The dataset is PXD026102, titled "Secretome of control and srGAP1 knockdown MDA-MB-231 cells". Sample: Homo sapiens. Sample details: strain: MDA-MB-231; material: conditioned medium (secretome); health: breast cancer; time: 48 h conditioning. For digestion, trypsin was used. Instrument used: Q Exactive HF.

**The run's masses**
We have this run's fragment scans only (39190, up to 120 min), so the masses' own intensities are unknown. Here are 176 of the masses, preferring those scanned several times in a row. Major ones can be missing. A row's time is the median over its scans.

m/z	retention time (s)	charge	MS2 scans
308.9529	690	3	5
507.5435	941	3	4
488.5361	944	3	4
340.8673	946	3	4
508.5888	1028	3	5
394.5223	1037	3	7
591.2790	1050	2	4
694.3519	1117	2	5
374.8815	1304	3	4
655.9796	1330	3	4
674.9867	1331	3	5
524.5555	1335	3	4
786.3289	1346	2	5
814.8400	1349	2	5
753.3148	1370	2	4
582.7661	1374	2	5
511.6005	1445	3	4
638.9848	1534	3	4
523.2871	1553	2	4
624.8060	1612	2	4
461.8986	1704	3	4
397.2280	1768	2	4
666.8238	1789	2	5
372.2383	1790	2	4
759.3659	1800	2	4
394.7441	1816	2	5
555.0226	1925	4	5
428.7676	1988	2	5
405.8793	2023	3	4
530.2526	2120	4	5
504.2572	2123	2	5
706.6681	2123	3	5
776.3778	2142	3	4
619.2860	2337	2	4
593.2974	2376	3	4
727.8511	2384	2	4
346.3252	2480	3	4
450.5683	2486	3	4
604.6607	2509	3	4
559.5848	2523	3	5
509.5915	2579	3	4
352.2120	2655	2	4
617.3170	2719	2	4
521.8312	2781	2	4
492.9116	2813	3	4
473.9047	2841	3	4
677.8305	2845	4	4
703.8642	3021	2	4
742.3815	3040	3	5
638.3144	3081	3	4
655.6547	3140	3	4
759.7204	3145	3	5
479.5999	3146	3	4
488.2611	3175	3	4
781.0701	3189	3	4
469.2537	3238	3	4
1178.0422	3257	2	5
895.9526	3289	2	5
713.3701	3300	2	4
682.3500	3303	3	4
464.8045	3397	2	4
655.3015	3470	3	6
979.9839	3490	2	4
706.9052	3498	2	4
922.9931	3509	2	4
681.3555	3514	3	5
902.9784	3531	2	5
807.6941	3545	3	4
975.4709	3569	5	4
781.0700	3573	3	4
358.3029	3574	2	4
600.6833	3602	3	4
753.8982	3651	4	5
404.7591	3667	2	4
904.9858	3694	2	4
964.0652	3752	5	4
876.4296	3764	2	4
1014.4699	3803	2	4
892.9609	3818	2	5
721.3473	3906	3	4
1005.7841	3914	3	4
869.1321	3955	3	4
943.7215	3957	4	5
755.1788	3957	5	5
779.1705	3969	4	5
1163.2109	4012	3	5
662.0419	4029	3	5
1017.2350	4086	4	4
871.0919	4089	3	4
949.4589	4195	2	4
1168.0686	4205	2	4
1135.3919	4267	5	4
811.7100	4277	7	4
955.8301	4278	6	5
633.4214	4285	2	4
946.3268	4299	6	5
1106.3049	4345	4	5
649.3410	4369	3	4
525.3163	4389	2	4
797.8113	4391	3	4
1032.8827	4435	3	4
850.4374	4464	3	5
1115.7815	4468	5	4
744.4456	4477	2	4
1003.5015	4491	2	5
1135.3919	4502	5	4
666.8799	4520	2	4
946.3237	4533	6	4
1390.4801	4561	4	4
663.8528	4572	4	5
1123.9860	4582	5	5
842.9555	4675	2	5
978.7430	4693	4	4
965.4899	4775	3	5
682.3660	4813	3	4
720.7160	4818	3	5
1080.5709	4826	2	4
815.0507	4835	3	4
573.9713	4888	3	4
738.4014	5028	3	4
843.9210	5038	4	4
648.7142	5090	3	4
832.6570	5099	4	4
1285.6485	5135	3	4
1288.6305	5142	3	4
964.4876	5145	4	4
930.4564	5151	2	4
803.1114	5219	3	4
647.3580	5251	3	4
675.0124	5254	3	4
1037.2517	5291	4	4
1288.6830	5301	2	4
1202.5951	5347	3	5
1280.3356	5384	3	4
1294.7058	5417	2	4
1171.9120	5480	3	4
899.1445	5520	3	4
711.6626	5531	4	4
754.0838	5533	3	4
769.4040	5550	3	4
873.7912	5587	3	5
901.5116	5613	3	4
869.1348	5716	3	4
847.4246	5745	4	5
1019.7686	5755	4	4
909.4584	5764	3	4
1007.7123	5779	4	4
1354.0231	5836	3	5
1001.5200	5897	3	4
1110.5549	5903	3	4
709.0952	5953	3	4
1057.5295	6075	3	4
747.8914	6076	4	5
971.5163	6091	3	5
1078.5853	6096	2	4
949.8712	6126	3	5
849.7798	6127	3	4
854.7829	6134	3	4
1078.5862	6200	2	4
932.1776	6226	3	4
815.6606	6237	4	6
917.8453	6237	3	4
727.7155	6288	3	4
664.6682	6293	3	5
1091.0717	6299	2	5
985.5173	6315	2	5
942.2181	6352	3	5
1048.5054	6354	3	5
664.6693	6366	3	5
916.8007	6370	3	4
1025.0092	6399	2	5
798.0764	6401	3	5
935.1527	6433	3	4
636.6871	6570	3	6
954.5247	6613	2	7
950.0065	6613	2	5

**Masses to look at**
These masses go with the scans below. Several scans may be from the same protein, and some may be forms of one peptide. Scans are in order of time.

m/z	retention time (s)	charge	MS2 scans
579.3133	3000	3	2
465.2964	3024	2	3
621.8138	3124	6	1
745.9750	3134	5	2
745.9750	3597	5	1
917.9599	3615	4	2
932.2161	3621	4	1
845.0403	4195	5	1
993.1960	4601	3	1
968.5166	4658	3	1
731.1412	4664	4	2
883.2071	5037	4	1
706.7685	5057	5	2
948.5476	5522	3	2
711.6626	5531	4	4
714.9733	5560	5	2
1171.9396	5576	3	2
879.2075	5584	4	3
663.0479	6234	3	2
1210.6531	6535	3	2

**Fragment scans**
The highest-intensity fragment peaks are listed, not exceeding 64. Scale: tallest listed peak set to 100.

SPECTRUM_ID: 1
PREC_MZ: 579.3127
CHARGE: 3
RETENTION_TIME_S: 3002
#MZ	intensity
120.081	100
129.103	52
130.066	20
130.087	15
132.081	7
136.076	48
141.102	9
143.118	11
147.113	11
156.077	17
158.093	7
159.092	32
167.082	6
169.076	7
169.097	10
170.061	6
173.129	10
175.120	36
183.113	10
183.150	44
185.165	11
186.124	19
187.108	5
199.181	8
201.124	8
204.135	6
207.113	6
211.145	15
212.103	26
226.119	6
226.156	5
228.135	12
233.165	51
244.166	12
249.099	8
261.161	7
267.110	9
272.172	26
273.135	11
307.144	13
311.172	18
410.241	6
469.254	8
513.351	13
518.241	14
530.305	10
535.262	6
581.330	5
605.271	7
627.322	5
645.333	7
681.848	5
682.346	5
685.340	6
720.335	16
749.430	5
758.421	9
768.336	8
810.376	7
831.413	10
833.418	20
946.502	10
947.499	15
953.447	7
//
Peptide call: FIIPNVVK(+57.02)YSPNC(+57.02)K, more likely than not, 75%
Fragment ions:
120.081 imm F
129.103 y1-H2O
130.087 y1-NH3
136.076 imm Y
147.113 y1
233.165 a2
261.161 b2
307.144 y2
311.172 int(PNV)
410.241 int(PNVV)
518.241 y4
605.271 y5
681.848 y11^2
682.346 y11^2 iso1
758.421 int(PNVVK(+57.02)Y)
768.336 y6
953.447 y7

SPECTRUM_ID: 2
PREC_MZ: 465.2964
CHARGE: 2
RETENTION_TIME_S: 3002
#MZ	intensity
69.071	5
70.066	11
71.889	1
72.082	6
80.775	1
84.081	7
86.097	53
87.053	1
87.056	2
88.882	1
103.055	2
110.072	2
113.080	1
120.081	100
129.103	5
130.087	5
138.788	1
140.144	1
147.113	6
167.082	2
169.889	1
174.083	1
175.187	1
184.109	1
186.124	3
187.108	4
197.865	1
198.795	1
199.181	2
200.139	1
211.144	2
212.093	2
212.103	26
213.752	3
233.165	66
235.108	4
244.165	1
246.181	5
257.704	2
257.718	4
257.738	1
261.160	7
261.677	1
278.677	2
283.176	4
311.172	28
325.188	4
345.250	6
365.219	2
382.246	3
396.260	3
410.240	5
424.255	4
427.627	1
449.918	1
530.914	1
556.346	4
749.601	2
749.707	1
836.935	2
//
Peptide call: FIIPNVVK, highly likely, 95%
Fragment ions:
70.066 imm P
72.082 imm V
84.081 imm K-NH3
86.097 imm L/I
87.056 imm N
120.081 imm F
129.103 y1-H2O
130.087 y1-NH3
147.113 y1
184.109 int(PN-CO)
211.144 int(IP)
212.103 int(PN)
233.165 a2
246.181 y2
261.160 b2
278.677 y5^2
311.172 int(PNV)
325.188 int(IPN)
345.250 y3
410.240 int(PNVV)
424.255 int(IPNV)
556.346 y5

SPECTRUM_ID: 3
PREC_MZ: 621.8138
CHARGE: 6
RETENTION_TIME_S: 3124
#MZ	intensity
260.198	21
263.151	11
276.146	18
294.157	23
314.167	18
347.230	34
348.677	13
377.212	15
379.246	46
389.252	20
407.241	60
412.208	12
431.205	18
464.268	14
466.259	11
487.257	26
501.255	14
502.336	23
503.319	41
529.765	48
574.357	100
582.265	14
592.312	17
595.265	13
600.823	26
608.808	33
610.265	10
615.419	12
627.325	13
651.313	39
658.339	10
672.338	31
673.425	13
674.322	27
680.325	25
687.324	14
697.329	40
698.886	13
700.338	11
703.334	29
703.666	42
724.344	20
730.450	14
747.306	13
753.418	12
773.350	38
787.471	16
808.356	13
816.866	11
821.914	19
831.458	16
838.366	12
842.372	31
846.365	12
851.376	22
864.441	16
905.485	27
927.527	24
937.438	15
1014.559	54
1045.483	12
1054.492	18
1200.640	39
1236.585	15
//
Peptide call: no confident match

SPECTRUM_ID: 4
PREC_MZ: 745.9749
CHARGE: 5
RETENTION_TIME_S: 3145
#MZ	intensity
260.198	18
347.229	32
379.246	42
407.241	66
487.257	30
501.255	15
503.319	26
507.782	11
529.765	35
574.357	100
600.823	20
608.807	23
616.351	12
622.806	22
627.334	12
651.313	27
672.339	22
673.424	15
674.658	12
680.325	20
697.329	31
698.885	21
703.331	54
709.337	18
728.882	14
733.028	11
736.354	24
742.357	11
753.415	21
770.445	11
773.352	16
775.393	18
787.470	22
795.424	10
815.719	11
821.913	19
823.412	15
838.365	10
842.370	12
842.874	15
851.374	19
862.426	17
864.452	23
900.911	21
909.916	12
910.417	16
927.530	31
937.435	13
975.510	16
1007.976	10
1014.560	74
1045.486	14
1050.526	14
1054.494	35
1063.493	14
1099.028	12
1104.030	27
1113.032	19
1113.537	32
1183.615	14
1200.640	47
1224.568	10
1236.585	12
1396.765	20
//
Peptide call: unidentified

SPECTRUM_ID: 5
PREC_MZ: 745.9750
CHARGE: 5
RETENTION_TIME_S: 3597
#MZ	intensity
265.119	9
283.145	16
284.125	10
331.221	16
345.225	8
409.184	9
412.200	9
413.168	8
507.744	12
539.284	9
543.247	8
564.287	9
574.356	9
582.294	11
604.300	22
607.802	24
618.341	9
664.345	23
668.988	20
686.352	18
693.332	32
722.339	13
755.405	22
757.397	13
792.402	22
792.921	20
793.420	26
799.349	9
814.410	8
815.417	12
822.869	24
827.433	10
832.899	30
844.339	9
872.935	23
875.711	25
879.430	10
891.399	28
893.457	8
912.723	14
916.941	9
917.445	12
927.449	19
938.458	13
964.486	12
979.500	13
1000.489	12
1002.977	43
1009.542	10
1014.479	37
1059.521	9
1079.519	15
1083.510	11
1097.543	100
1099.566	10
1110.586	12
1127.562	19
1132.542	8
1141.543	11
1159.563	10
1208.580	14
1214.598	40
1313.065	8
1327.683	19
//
Peptide call: none found

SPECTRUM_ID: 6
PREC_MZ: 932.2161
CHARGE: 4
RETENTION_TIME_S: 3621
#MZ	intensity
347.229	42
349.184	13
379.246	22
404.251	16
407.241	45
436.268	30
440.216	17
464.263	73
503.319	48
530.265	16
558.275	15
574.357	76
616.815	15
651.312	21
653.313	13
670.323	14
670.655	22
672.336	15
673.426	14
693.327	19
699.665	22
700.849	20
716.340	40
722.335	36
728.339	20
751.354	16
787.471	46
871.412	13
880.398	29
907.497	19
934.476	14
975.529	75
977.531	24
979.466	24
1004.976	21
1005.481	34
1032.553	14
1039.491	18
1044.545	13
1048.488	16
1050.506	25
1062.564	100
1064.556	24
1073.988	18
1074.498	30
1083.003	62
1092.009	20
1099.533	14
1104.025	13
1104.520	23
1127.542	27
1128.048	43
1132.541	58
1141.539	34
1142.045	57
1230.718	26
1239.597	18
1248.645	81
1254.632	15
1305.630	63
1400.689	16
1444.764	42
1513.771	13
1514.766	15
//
Peptide call: LGVH(+57.02)PLSC(+57.02)HGWVLGEHGDSSVPVWSGMNVAGVSLK, less likely, 35%; LGVHPLSC(+57.02)H(+57.02)GWVLGEHGDSSVPVWSGMNVAGVSLK, less likely, 30%
The site of the modification is ambiguous.
Fragment ions (best match):
347.229 y3
436.268 a4
464.263 b4
503.319 y5
558.275 b10^2
574.357 y6
651.312 b11^2
670.323 b18^3
670.655 b18^3 iso1
673.426 y7
700.849 b12^2
728.339 b20^3
787.471 y8
975.529 y10
1004.976 b18^2
1005.481 b18^2 iso1
1039.491 b19-H2O^2
1044.545 y11-H2O
1048.488 b19^2
1062.564 y11
1083.003 b20-H2O^2
1092.009 b20^2
1132.541 b21-H2O^2
1141.539 b21^2
1142.045 b21^2 iso1
1239.597 b23^2
1248.645 y12
1400.689 b12
1444.764 y14
1513.771 b13
1514.766 b13 iso1

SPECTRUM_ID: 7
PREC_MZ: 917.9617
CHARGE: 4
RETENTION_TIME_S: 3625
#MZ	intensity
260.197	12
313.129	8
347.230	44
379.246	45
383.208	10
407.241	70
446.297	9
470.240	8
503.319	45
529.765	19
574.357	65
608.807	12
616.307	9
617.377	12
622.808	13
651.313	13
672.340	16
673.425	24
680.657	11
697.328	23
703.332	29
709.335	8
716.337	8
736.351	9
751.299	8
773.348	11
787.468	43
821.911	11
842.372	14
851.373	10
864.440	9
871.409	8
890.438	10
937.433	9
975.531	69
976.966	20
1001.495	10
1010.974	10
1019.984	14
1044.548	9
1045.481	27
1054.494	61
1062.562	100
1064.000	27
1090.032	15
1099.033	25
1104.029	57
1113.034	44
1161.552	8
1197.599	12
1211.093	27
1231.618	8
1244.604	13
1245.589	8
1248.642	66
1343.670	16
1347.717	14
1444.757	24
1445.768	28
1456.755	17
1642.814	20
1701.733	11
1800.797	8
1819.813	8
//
Peptide call: LGVHPLSC(+57.02)HGWVLGEHGDSSVPVWSGMNVAGVSLK, almost certain, 99%
Fragment ions:
260.197 y2
347.230 y3
379.246 a4
383.208 int(PVW)
407.241 b4
446.297 y4
470.240 int(PVWS)
503.319 y5
529.765 b10^2
574.357 y6
616.307 y12-NH3^2
617.377 b6
622.808 b11^2
651.313 b18^3
672.340 b12^2
673.425 y7
709.335 b20^3
787.468 y8
821.911 b15^2
864.440 b8
890.438 b16^2
975.531 y10
1001.495 b9
1010.974 b19-H2O^2
1019.984 b19^2
1044.548 y11-H2O
1054.494 b20-H2O^2
1062.562 y11
1104.029 b21-H2O^2
1113.034 b21^2
1161.552 b22^2
1211.093 b23^2
1231.618 y12-NH3
1244.604 b11
1248.642 y12
1343.670 b12
1347.717 y13
1444.757 y14
1445.768 y14 iso1
1456.755 b13
1642.814 b15

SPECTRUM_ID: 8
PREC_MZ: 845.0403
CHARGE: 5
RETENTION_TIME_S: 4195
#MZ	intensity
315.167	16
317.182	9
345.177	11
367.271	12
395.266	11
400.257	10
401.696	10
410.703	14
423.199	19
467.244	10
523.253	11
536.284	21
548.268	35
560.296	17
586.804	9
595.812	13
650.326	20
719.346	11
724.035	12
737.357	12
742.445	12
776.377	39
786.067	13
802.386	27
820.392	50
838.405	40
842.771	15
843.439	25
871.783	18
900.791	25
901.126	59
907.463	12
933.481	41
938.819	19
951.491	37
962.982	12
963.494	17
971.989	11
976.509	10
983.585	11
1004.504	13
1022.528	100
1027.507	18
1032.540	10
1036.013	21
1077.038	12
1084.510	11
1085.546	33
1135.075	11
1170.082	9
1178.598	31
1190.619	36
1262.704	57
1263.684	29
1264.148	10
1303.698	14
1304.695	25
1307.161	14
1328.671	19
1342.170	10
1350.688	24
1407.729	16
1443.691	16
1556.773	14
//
Peptide call: not identified

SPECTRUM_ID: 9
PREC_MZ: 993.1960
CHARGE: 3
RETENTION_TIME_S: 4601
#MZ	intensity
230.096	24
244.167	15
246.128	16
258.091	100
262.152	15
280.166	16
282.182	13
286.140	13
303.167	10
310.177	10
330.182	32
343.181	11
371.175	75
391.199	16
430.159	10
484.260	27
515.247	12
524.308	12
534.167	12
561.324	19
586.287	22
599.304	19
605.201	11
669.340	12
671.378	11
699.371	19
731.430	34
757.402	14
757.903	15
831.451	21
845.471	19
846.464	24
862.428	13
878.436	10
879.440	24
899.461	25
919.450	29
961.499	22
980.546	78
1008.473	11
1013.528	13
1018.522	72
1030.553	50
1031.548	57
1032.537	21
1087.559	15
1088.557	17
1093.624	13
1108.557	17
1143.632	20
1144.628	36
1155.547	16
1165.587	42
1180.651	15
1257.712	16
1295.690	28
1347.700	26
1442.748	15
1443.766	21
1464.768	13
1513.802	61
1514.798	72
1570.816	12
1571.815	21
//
Peptide call: (+57.02)-GLYGIKDDVFLSVPC(+57.02)ILGQNGISDLVK, less likely, 20%; GLYGIK(+57.02)DDVFLSVPC(+57.02)ILGQNGISDLVK, less likely, 5%
The site of the modification is ambiguous.
Fragment ions (best match):
371.175 int(PC(+57.02)I)
391.199 b3
484.260 int(PC(+57.02)IL)
561.324 y5
669.340 int(PC(+57.02)ILGQ)
671.378 b6-H2O
731.430 y7
757.402 y14^2
757.903 y14^2 iso1
845.471 y8
919.450 b8
1013.528 y10-NH3
1018.522 b9
1030.553 y10
1031.548 y10 iso1
1143.632 y11
1165.587 b10
1347.700 b12-H2O
1464.768 b13
1513.802 y14
1514.798 y14 iso1

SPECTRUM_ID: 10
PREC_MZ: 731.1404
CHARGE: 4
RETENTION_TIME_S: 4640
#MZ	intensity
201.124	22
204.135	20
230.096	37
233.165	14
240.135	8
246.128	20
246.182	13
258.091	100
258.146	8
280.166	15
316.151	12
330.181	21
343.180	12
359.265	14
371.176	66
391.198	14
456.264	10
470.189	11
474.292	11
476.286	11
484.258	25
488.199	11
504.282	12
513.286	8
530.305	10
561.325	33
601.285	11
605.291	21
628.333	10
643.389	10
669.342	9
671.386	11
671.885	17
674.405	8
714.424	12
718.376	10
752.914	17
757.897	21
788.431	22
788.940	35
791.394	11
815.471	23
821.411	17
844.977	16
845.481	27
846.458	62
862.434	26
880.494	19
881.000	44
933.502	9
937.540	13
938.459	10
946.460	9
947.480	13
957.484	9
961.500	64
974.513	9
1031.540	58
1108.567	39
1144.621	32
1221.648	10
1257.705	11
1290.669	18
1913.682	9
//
Peptide call: GLYGIKDDVFLSVPC(+57.02)ILGQN(+0.98)GISDLVK, highly likely, 95%
Fragment ions:
240.135 int(GIS-H2O)
246.182 y2
258.146 int(GIS)
316.151 int(ISD)
359.265 y3
371.176 int(PC(+57.02)I)
391.198 b4
474.292 y4
476.286 a5
484.258 int(PC(+57.02)IL)
504.282 b5
561.325 y5
669.342 int(PC(+57.02)ILGQ)
674.405 y6
757.897 y14^2
846.458 y8
862.434 b8
933.502 a9
957.484 y9-NH3
961.500 b9
974.513 y9
1031.540 y10
1108.567 b10
1144.621 y11
1221.648 b11
1257.705 y12
1290.669 b12-H2O

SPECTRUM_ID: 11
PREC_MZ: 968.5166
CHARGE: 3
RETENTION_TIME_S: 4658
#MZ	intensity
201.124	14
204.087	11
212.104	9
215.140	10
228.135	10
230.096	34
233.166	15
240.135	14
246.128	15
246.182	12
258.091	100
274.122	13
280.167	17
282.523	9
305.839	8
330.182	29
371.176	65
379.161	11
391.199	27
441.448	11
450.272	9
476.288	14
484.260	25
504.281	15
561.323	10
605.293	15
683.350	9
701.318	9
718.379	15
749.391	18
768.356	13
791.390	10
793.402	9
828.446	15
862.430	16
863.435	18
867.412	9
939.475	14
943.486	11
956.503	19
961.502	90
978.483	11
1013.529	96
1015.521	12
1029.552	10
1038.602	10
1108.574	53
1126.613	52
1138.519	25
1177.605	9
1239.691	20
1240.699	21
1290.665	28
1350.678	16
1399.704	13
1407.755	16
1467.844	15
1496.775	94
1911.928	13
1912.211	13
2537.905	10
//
Compared with scan 10, the neutral mass is about 18.00 Da lighter. The peaks in common include that scan's b4, b5, b8, b9, b10, y2 and y5. Shifted by that mass: scan 10's y8 to 828.446, y9 to 956.503, y10 to 1013.529, y11 to 1126.613, y12 to 1239.691.
Peptide call: GLYGIKDDVFLSVPC(+57.02)ILGQN(-17.03)GISDLVK, more likely than not, 65%; GLYGIKDDVFLSVPC(+57.02)ILGQ(-17.03)NGISDLVK, less likely, 5%
The site of the modification is ambiguous.
Fragment ions (best match):
201.124 int(LS)
230.096 int(PC(+57.02)-CO)
246.128 int(C(+57.02)I-CO)
246.182 y2
258.091 int(PC(+57.02))
274.122 int(C(+57.02)I)
371.176 int(PC(+57.02)I)
391.199 b4
476.288 a5
484.260 int(PC(+57.02)IL)
504.281 b5
561.323 y5
828.446 y8
862.430 b8
939.475 y9-NH3
943.486 b9-H2O
956.503 y9
961.502 b9
1013.529 y10
1029.552 b19-H2O^2
1108.574 b10
1126.613 y11
1239.691 y12
1240.699 y12 iso1
1290.665 b12-H2O
1399.704 y13
1407.755 b13
1496.775 y14

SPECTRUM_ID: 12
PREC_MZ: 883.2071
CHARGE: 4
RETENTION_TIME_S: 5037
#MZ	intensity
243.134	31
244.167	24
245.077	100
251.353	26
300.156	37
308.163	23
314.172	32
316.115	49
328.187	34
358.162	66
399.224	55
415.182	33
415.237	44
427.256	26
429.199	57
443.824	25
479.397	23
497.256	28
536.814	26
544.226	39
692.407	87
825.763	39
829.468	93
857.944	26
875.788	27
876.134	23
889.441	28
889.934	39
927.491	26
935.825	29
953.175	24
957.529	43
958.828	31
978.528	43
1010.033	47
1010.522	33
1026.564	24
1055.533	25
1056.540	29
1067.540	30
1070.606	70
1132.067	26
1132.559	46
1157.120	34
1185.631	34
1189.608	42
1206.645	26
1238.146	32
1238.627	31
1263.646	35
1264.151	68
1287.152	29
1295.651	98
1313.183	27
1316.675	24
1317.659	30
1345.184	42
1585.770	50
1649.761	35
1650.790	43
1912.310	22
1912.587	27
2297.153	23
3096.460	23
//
Peptide call: DLADELALVDVIEDKLKGEM(+15.99)MDLQHGSLFLR, highly likely, 90%; DLADELALVDVIEDKLKGEMM(+15.99)DLQHGSLFLR, less likely, 5%
The site of the modification is ambiguous.
Fragment ions (best match):
300.156 b3
314.172 int(ELA)
316.115 int(ADE)
328.187 int(LVD)
358.162 int(DEL)
399.224 int(ALVD)
415.182 b4
415.237 y7^2
427.256 int(ELAL)
429.199 int(LADE)
544.226 b5
692.407 y6
825.763 y21^3
829.468 y7
889.441 y15^2
957.529 y8
1010.033 y17^2
1055.533 b10
1056.540 b10 iso1
1067.540 y18^2
1070.606 y9
1132.067 y19^2
1132.559 y19^2 iso1
1185.631 y10
1238.146 y21^2
1287.152 b23^2
1295.651 y22^2
1313.183 y23-CH4SO^2
1316.675 y11
1345.184 y23^2
1585.770 y14-CH4SO
1649.761 y14

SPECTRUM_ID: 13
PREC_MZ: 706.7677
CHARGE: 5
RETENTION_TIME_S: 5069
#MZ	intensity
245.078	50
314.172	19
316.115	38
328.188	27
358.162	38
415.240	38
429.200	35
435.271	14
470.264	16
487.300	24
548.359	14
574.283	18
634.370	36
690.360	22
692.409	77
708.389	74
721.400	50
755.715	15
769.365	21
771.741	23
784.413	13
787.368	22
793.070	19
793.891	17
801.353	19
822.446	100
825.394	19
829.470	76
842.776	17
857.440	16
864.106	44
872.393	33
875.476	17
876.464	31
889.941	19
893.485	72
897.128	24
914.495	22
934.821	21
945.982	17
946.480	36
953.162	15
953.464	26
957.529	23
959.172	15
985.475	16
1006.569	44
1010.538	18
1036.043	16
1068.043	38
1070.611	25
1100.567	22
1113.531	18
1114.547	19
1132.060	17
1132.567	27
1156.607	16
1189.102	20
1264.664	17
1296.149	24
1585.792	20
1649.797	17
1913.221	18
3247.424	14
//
Peptide call: DLADELALVDVIEDKLKGEMM(+15.99)DLQHGSLFLR, about even, 50%; DLADELALVDVIEDKLKGEM(+15.99)MDLQHGSLFLR, about even, 40%
The site of the modification is ambiguous.
Fragment ions (best match):
314.172 int(ELA)
316.115 int(ADE)
328.188 int(LVD)
358.162 int(DEL)
415.240 y7^2
429.200 int(LADE)
435.271 y3
470.264 y8-H2O^2
548.359 y4
692.409 y6
825.394 y14^2
829.470 y7
864.106 y22^3
897.128 y23^3
934.821 y24^3
945.982 y16^2
946.480 y16^2 iso1
957.529 y8
1070.611 y9
1132.060 y19^2
1132.567 y19^2 iso1
1649.797 y14

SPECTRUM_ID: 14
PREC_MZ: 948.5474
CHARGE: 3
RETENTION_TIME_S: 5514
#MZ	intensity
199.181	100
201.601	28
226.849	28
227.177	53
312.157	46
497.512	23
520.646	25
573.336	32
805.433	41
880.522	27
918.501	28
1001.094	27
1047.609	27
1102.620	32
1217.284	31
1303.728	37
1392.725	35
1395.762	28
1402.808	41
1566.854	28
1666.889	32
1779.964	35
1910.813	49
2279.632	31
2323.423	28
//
Peptide call: LLIVSNPVDILTYVAWKISGFPKNR, highly likely, 90%
Fragment ions:
199.181 a2
227.177 b2
312.157 int(PVD)
805.433 y7
918.501 y8
1047.609 b10-NH3
1102.620 y19^2
1303.728 y11
1402.808 y12
1666.889 y14
1779.964 y15

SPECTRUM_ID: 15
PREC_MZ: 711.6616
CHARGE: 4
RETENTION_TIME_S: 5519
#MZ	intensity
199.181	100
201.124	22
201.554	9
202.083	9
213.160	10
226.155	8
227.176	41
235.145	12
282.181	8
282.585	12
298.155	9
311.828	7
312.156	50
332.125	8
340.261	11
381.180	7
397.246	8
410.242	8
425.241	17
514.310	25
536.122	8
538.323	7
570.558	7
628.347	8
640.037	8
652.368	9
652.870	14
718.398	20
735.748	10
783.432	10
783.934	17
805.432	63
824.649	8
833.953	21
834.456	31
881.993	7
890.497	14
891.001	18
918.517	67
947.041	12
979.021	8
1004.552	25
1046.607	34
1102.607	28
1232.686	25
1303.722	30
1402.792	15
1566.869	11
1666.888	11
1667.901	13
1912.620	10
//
Same neutral mass as scan 14, in a different charge state and at about the same time. Recurring here: that scan's b2, y7, y8, y11, y12, y14 and y19^2.
Peptide call: LLIVSNPVDILTYVAWKISGFPKNR, almost certain, 99%
Fragment ions:
199.181 a2
201.124 int(IS)
202.083 int(SN)
213.160 int(IV)
226.155 int(PK)
227.176 b2
312.156 int(PVD)
340.261 b3
425.241 int(PVDI)
514.310 y4
538.323 int(PVDIL)
652.368 y11^2
652.870 y11^2 iso1
718.398 y6
783.432 y13^2
783.934 y13^2 iso1
805.432 y7
833.953 y14^2
834.456 y14^2 iso1
881.993 y15-NH3^2
890.497 y15^2
891.001 y15^2 iso1
918.517 y8
947.041 y16^2
1004.552 y17^2
1046.607 y9
1102.607 y19^2
1232.686 y10
1303.722 y11
1402.792 y12
1666.888 y14
1667.901 y14 iso1

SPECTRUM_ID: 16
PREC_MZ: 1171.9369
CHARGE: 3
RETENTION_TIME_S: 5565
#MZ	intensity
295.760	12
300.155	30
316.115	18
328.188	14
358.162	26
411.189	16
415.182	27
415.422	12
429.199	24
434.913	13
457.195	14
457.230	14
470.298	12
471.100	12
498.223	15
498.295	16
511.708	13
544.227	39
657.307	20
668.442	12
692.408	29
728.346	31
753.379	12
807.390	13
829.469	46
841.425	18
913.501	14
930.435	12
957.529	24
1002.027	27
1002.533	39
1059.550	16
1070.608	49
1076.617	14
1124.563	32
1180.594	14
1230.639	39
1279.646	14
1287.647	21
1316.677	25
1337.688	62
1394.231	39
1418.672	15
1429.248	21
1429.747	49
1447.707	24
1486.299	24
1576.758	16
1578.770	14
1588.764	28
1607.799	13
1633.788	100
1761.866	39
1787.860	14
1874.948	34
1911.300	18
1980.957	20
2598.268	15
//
Against scan 12, the neutral mass is about 16.01 Da lighter. Recurring here: scan 12's b3, b4, b5, y6, y7, y8, y9 and y11. Shifted by that mass, divided by the ion's charge: scan 12's y17^2 to 1002.027, y18^2 to 1059.550, y22^2 to 1287.647.
Peptide call: DLADELALVDVIEDKLKGEMMDLQHGSLFLR, almost certain, 99%
Fragment ions:
300.155 b3
316.115 int(ADE)
328.188 int(LVD)
358.162 int(DEL)
415.182 b4
429.199 int(LADE)
457.230 int(DVIE)
544.227 b5
657.307 b6
692.408 y6
728.346 b7
829.469 y7
841.425 b8
957.529 y8
1002.027 y17^2
1002.533 y17^2 iso1
1059.550 y18^2
1070.608 y9
1180.594 y20^2
1287.647 y22^2
1316.677 y11
1429.248 y25^2
1429.747 y25^2 iso1
1447.707 y12
1576.758 y13
1607.799 y28^2
1633.788 y14
1761.866 y15
1874.948 y16

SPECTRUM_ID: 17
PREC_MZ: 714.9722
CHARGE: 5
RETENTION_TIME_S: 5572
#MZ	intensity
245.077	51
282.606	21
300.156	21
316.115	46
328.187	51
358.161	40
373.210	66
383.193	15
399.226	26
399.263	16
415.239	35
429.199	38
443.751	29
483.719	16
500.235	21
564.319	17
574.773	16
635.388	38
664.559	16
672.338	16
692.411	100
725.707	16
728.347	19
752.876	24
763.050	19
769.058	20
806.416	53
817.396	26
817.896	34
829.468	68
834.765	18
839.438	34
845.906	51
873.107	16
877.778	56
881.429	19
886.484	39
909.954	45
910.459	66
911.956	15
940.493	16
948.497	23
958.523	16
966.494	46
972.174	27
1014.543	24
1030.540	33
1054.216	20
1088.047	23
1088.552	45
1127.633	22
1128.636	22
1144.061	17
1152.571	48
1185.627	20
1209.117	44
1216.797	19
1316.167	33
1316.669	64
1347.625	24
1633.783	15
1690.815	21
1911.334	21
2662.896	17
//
Relative to scan 16, this peptide measures about 57.04 Da heavier. Recurring here: that scan's b3, b7 and y6. Shifted by that mass: scan 16's y7 to 886.484, y8 to 1014.543, y9 to 1127.633, y13 to 1633.783, y14 to 1690.815.
Peptide call: DLADELALVDVIEDKLKGEMMDLQH(+57.02)GSLFLR, more likely than not, 70%
Fragment ions:
245.077 int(DE)
300.156 b3
316.115 int(ADE)
328.187 int(LVD)
358.161 int(DEL)
399.226 int(ALVD)
429.199 int(LADE)
443.751 y7^2
564.319 y9^2
635.388 y5
692.411 y6
725.707 y18^3
728.347 b7
752.876 y12^2
806.416 y20^3
817.396 y13^2
817.896 y13^2 iso1
839.438 y21^3
845.906 y14^2
877.778 y22^3
886.484 y7
909.954 y15^2
910.459 y15^2 iso1
940.493 b9
948.497 y24^3
966.494 y16^2
972.174 y25^3
1014.543 y8
1030.540 y17^2
1088.047 y18^2
1088.552 y18^2 iso1
1127.633 y9
1128.636 y9 iso1
1144.061 y19-NH3^2
1152.571 y19^2
1209.117 y20^2
1316.167 y22^2
1316.669 y22^2 iso1
1633.783 y13
1690.815 y14

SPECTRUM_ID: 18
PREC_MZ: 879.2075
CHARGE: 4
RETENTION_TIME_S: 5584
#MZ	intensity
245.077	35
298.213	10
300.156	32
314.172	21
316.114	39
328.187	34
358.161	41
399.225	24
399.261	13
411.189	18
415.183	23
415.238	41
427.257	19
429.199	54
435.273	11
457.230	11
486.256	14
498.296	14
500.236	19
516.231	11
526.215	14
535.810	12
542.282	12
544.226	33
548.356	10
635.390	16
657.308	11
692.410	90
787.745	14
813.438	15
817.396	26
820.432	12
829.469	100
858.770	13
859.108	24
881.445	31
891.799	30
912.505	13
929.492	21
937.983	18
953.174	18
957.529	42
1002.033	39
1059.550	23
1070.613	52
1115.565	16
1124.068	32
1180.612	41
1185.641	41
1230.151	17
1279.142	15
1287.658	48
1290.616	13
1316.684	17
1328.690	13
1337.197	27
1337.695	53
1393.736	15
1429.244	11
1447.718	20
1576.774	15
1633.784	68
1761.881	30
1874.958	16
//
Same neutral mass as scan 16, in a different charge state and at about the same time. Shared peaks include that scan's y14, y15, y16, y17^2, y18^2, y20^2, y22^2 and y25^2.
Peptide call: DLADELALVDVIEDKLKGEMMDLQHGSLFLR, almost certain, 99%
Fragment ions:
245.077 int(DE)
298.213 int(LAL)
300.156 b3
314.172 int(ELA)
316.114 int(ADE)
328.187 int(LVD)
358.161 int(DEL)
399.225 int(ALVD)
415.183 b4
415.238 y7^2
427.257 int(ELAL)
429.199 int(LADE)
435.273 y3
457.230 int(DVIE)
486.256 int(IEDK)
516.231 a5
526.215 b5-H2O
535.810 y9^2
544.226 b5
548.356 y4
635.390 y5
657.308 b6
692.410 y6
817.396 y14^2
820.432 b15^2
829.469 y7
858.770 y22^3
859.108 y22^3 iso1
881.445 y15^2
891.799 y23^3
929.492 y24^3
937.983 y16^2
953.174 y25^3
957.529 y8
1002.033 y17^2
1059.550 y18^2
1070.613 y9
1115.565 y19-NH3^2
1124.068 y19^2
1180.612 y20^2
1185.641 y10
1230.151 y21^2
1279.142 b23^2
1287.658 y22^2
1316.684 y11
1328.690 y23-NH3^2
1337.197 y23^2
1337.695 y23^2 iso1
1393.736 y24^2
1429.244 y25^2
1447.718 y12
1576.774 y13
1633.784 y14
1761.881 y15
1874.958 y16

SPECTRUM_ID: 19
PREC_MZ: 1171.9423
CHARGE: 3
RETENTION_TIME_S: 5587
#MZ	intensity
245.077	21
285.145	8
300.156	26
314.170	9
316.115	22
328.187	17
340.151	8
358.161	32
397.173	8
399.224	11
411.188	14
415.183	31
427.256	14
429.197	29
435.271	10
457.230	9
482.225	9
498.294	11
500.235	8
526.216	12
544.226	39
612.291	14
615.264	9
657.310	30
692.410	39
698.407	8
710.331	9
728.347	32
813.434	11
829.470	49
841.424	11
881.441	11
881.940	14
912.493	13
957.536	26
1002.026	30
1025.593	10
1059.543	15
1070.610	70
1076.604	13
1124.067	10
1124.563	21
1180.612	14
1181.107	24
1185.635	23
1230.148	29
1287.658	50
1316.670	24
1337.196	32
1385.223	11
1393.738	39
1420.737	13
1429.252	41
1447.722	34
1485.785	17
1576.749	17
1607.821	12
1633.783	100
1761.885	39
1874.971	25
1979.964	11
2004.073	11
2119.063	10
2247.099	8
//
Same neutral mass as scan 18, at another charge and at about the same time. Recurring here: scan 18's y18^2, y19^2, y20^2, y21^2, y22^2, y23^2, y24^2 and y25^2.
Peptide call: DLADELALVDVIEDKLKGEMMDLQHGSLFLR, almost certain, 99%
Fragment ions:
245.077 int(DE)
300.156 b3
314.170 int(ELA)
316.115 int(ADE)
328.187 int(LVD)
340.151 int(DEL-H2O)
358.161 int(DEL)
397.173 b4-H2O
399.224 int(ALVD)
415.183 b4
427.256 int(ELAL)
429.197 int(LADE)
435.271 y3
457.230 int(DVIE)
526.216 b5-H2O
544.226 b5
657.310 b6
692.410 y6
710.331 b7-H2O
728.347 b7
813.434 a8
829.470 y7
841.424 b8
881.441 y15^2
881.940 y15^2 iso1
957.536 y8
1002.026 y17^2
1059.543 y18^2
1070.610 y9
1124.067 y19^2
1124.563 y19^2 iso1
1180.612 y20^2
1181.107 y20^2 iso1
1185.635 y10
1230.148 y21^2
1287.658 y22^2
1316.670 y11
1337.196 y23^2
1385.223 y24-NH3^2
1393.738 y24^2
1420.737 y25-NH3^2
1429.252 y25^2
1447.722 y12
1485.785 y26^2
1576.749 y13
1607.821 y28^2
1633.783 y14
1761.885 y15
1874.971 y16
2247.099 y19

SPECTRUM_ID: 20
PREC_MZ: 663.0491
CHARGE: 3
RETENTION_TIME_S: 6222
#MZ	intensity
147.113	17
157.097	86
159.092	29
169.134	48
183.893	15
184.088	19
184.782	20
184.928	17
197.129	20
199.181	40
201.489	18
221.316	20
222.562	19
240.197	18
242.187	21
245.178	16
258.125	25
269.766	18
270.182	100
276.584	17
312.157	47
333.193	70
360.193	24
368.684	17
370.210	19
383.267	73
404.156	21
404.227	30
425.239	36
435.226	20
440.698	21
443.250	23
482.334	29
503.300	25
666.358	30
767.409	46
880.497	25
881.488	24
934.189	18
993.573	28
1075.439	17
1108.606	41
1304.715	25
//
Peptide call: (+43.01)-LLIVSNPVDILTYVAWK, more likely than not, 80%; (+43.01)-LIIVSNPVDILTYVAWK, less likely, 10%
Leucine and isoleucine cannot be told apart here.
Fragment ions (best match):
147.113 y1
157.097 b1
159.092 imm W
169.134 int(PV-CO)
197.129 int(PV)
242.187 a2
258.125 int(AW)
270.182 b2
312.157 int(PVD)
333.193 y2
383.267 b3
404.227 y3
425.239 int(PVDI)
435.226 int(TYVA)
443.250 int(DILT)
482.334 b4
503.300 y4
666.358 y5
767.409 y6
880.497 y7
993.573 y8
1108.606 y9
1304.715 y11

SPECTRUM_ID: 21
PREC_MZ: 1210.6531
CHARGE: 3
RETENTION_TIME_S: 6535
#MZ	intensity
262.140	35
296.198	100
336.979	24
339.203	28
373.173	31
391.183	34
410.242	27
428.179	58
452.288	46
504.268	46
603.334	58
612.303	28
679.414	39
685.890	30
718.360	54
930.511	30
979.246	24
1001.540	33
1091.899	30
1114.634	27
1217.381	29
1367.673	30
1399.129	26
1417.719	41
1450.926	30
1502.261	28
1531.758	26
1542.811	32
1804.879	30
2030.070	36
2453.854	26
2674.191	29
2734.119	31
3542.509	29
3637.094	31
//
Peptide call: ITVVGVGAVGMAC(+57.02)AISILMKDLADELALVDVIEDK at M+1, highly likely, 90%
Fragment ions:
262.140 y2
296.198 b3-H2O
373.173 y3-H2O
391.183 y3
452.288 b5-H2O
504.268 y4
603.334 y5
679.414 b8-H2O
718.360 y6
930.511 y8
1001.540 y9
1114.634 y10
1502.261 y28^2
1542.811 y14
2030.070 y18

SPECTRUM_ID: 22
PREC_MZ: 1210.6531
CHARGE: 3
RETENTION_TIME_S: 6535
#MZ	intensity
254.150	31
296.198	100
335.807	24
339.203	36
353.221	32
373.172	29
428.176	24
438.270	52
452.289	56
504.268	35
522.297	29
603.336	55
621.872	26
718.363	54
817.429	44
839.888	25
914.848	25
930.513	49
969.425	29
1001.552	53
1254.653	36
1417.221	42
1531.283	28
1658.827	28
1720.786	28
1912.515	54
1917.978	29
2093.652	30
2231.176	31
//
Peptide call: ITVVGVGAVGMAC(+57.02)AISILMKDLADELALVDVIEDK at M+1, about even, 60%
Fragment ions:
296.198 b3-H2O
373.172 y3-H2O
452.289 b5-H2O
504.268 y4
603.336 y5
718.363 y6
817.429 y7
930.513 y8
1001.552 y9
1417.221 y26^2

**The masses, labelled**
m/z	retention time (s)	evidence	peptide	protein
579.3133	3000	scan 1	FIIPNVVK(+57.02)YSPNC(+57.02)K (uncertain)	LDHA, if the peptide is right
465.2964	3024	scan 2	FIIPNVVK	LDHA
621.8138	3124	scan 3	unknown	-
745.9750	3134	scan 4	unknown	-
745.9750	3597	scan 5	unknown	-
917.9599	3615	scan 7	LGVHPLSC(+57.02)HGWVLGEHGDSSVPVWSGMNVAGVSLK	LDHA
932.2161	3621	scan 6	LGVH(+57.02)PLSC(+57.02)HGWVLGEHGDSSVPVWSGMNVAGVSLK (only a guess)	LDHA, if the peptide is right
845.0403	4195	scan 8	unknown	-
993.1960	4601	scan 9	(+57.02)-GLYGIKDDVFLSVPC(+57.02)ILGQNGISDLVK (only a guess)	LDHA, if the peptide is right
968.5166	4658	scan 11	GLYGIKDDVFLSVPC(+57.02)ILGQN(-17.03)GISDLVK (uncertain)	LDHA, if the peptide is right
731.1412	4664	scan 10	GLYGIKDDVFLSVPC(+57.02)ILGQN(+0.98)GISDLVK	LDHA
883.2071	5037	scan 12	DLADELALVDVIEDKLKGEM(+15.99)MDLQHGSLFLR (site uncertain)	LDHA
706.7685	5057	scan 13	DLADELALVDVIEDKLKGEMM(+15.99)DLQHGSLFLR (site uncertain)	LDHA
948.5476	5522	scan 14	LLIVSNPVDILTYVAWKISGFPKNR	LDHA
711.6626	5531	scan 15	LLIVSNPVDILTYVAWKISGFPKNR	LDHA
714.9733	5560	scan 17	DLADELALVDVIEDKLKGEMMDLQH(+57.02)GSLFLR (uncertain)	LDHA, if the peptide is right
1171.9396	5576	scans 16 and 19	DLADELALVDVIEDKLKGEMMDLQHGSLFLR	LDHA
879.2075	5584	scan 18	DLADELALVDVIEDKLKGEMMDLQHGSLFLR	LDHA
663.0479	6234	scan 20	(+43.01)-LLIVSNPVDILTYVAWK (I or L uncertain)	LDHA (or a close relative)
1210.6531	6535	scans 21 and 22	ITVVGVGAVGMAC(+57.02)AISILMKDLADELALVDVIEDK at M+1	LDHA

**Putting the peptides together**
- Scans 2, 7, 10, 12, 13, 14, 15, 16, 18, 19, 20 and 21: 7 peptides of L-lactate dehydrogenase A chain (LDHA, P00338). These scans cover residues 23-73, 119-126, 133-157, 178-212 and 279-305 of its 332 residues. 1 of the peptides could also come from a close relative. Scans 1, 6, 9, 11, 17 and 22 may belong here too.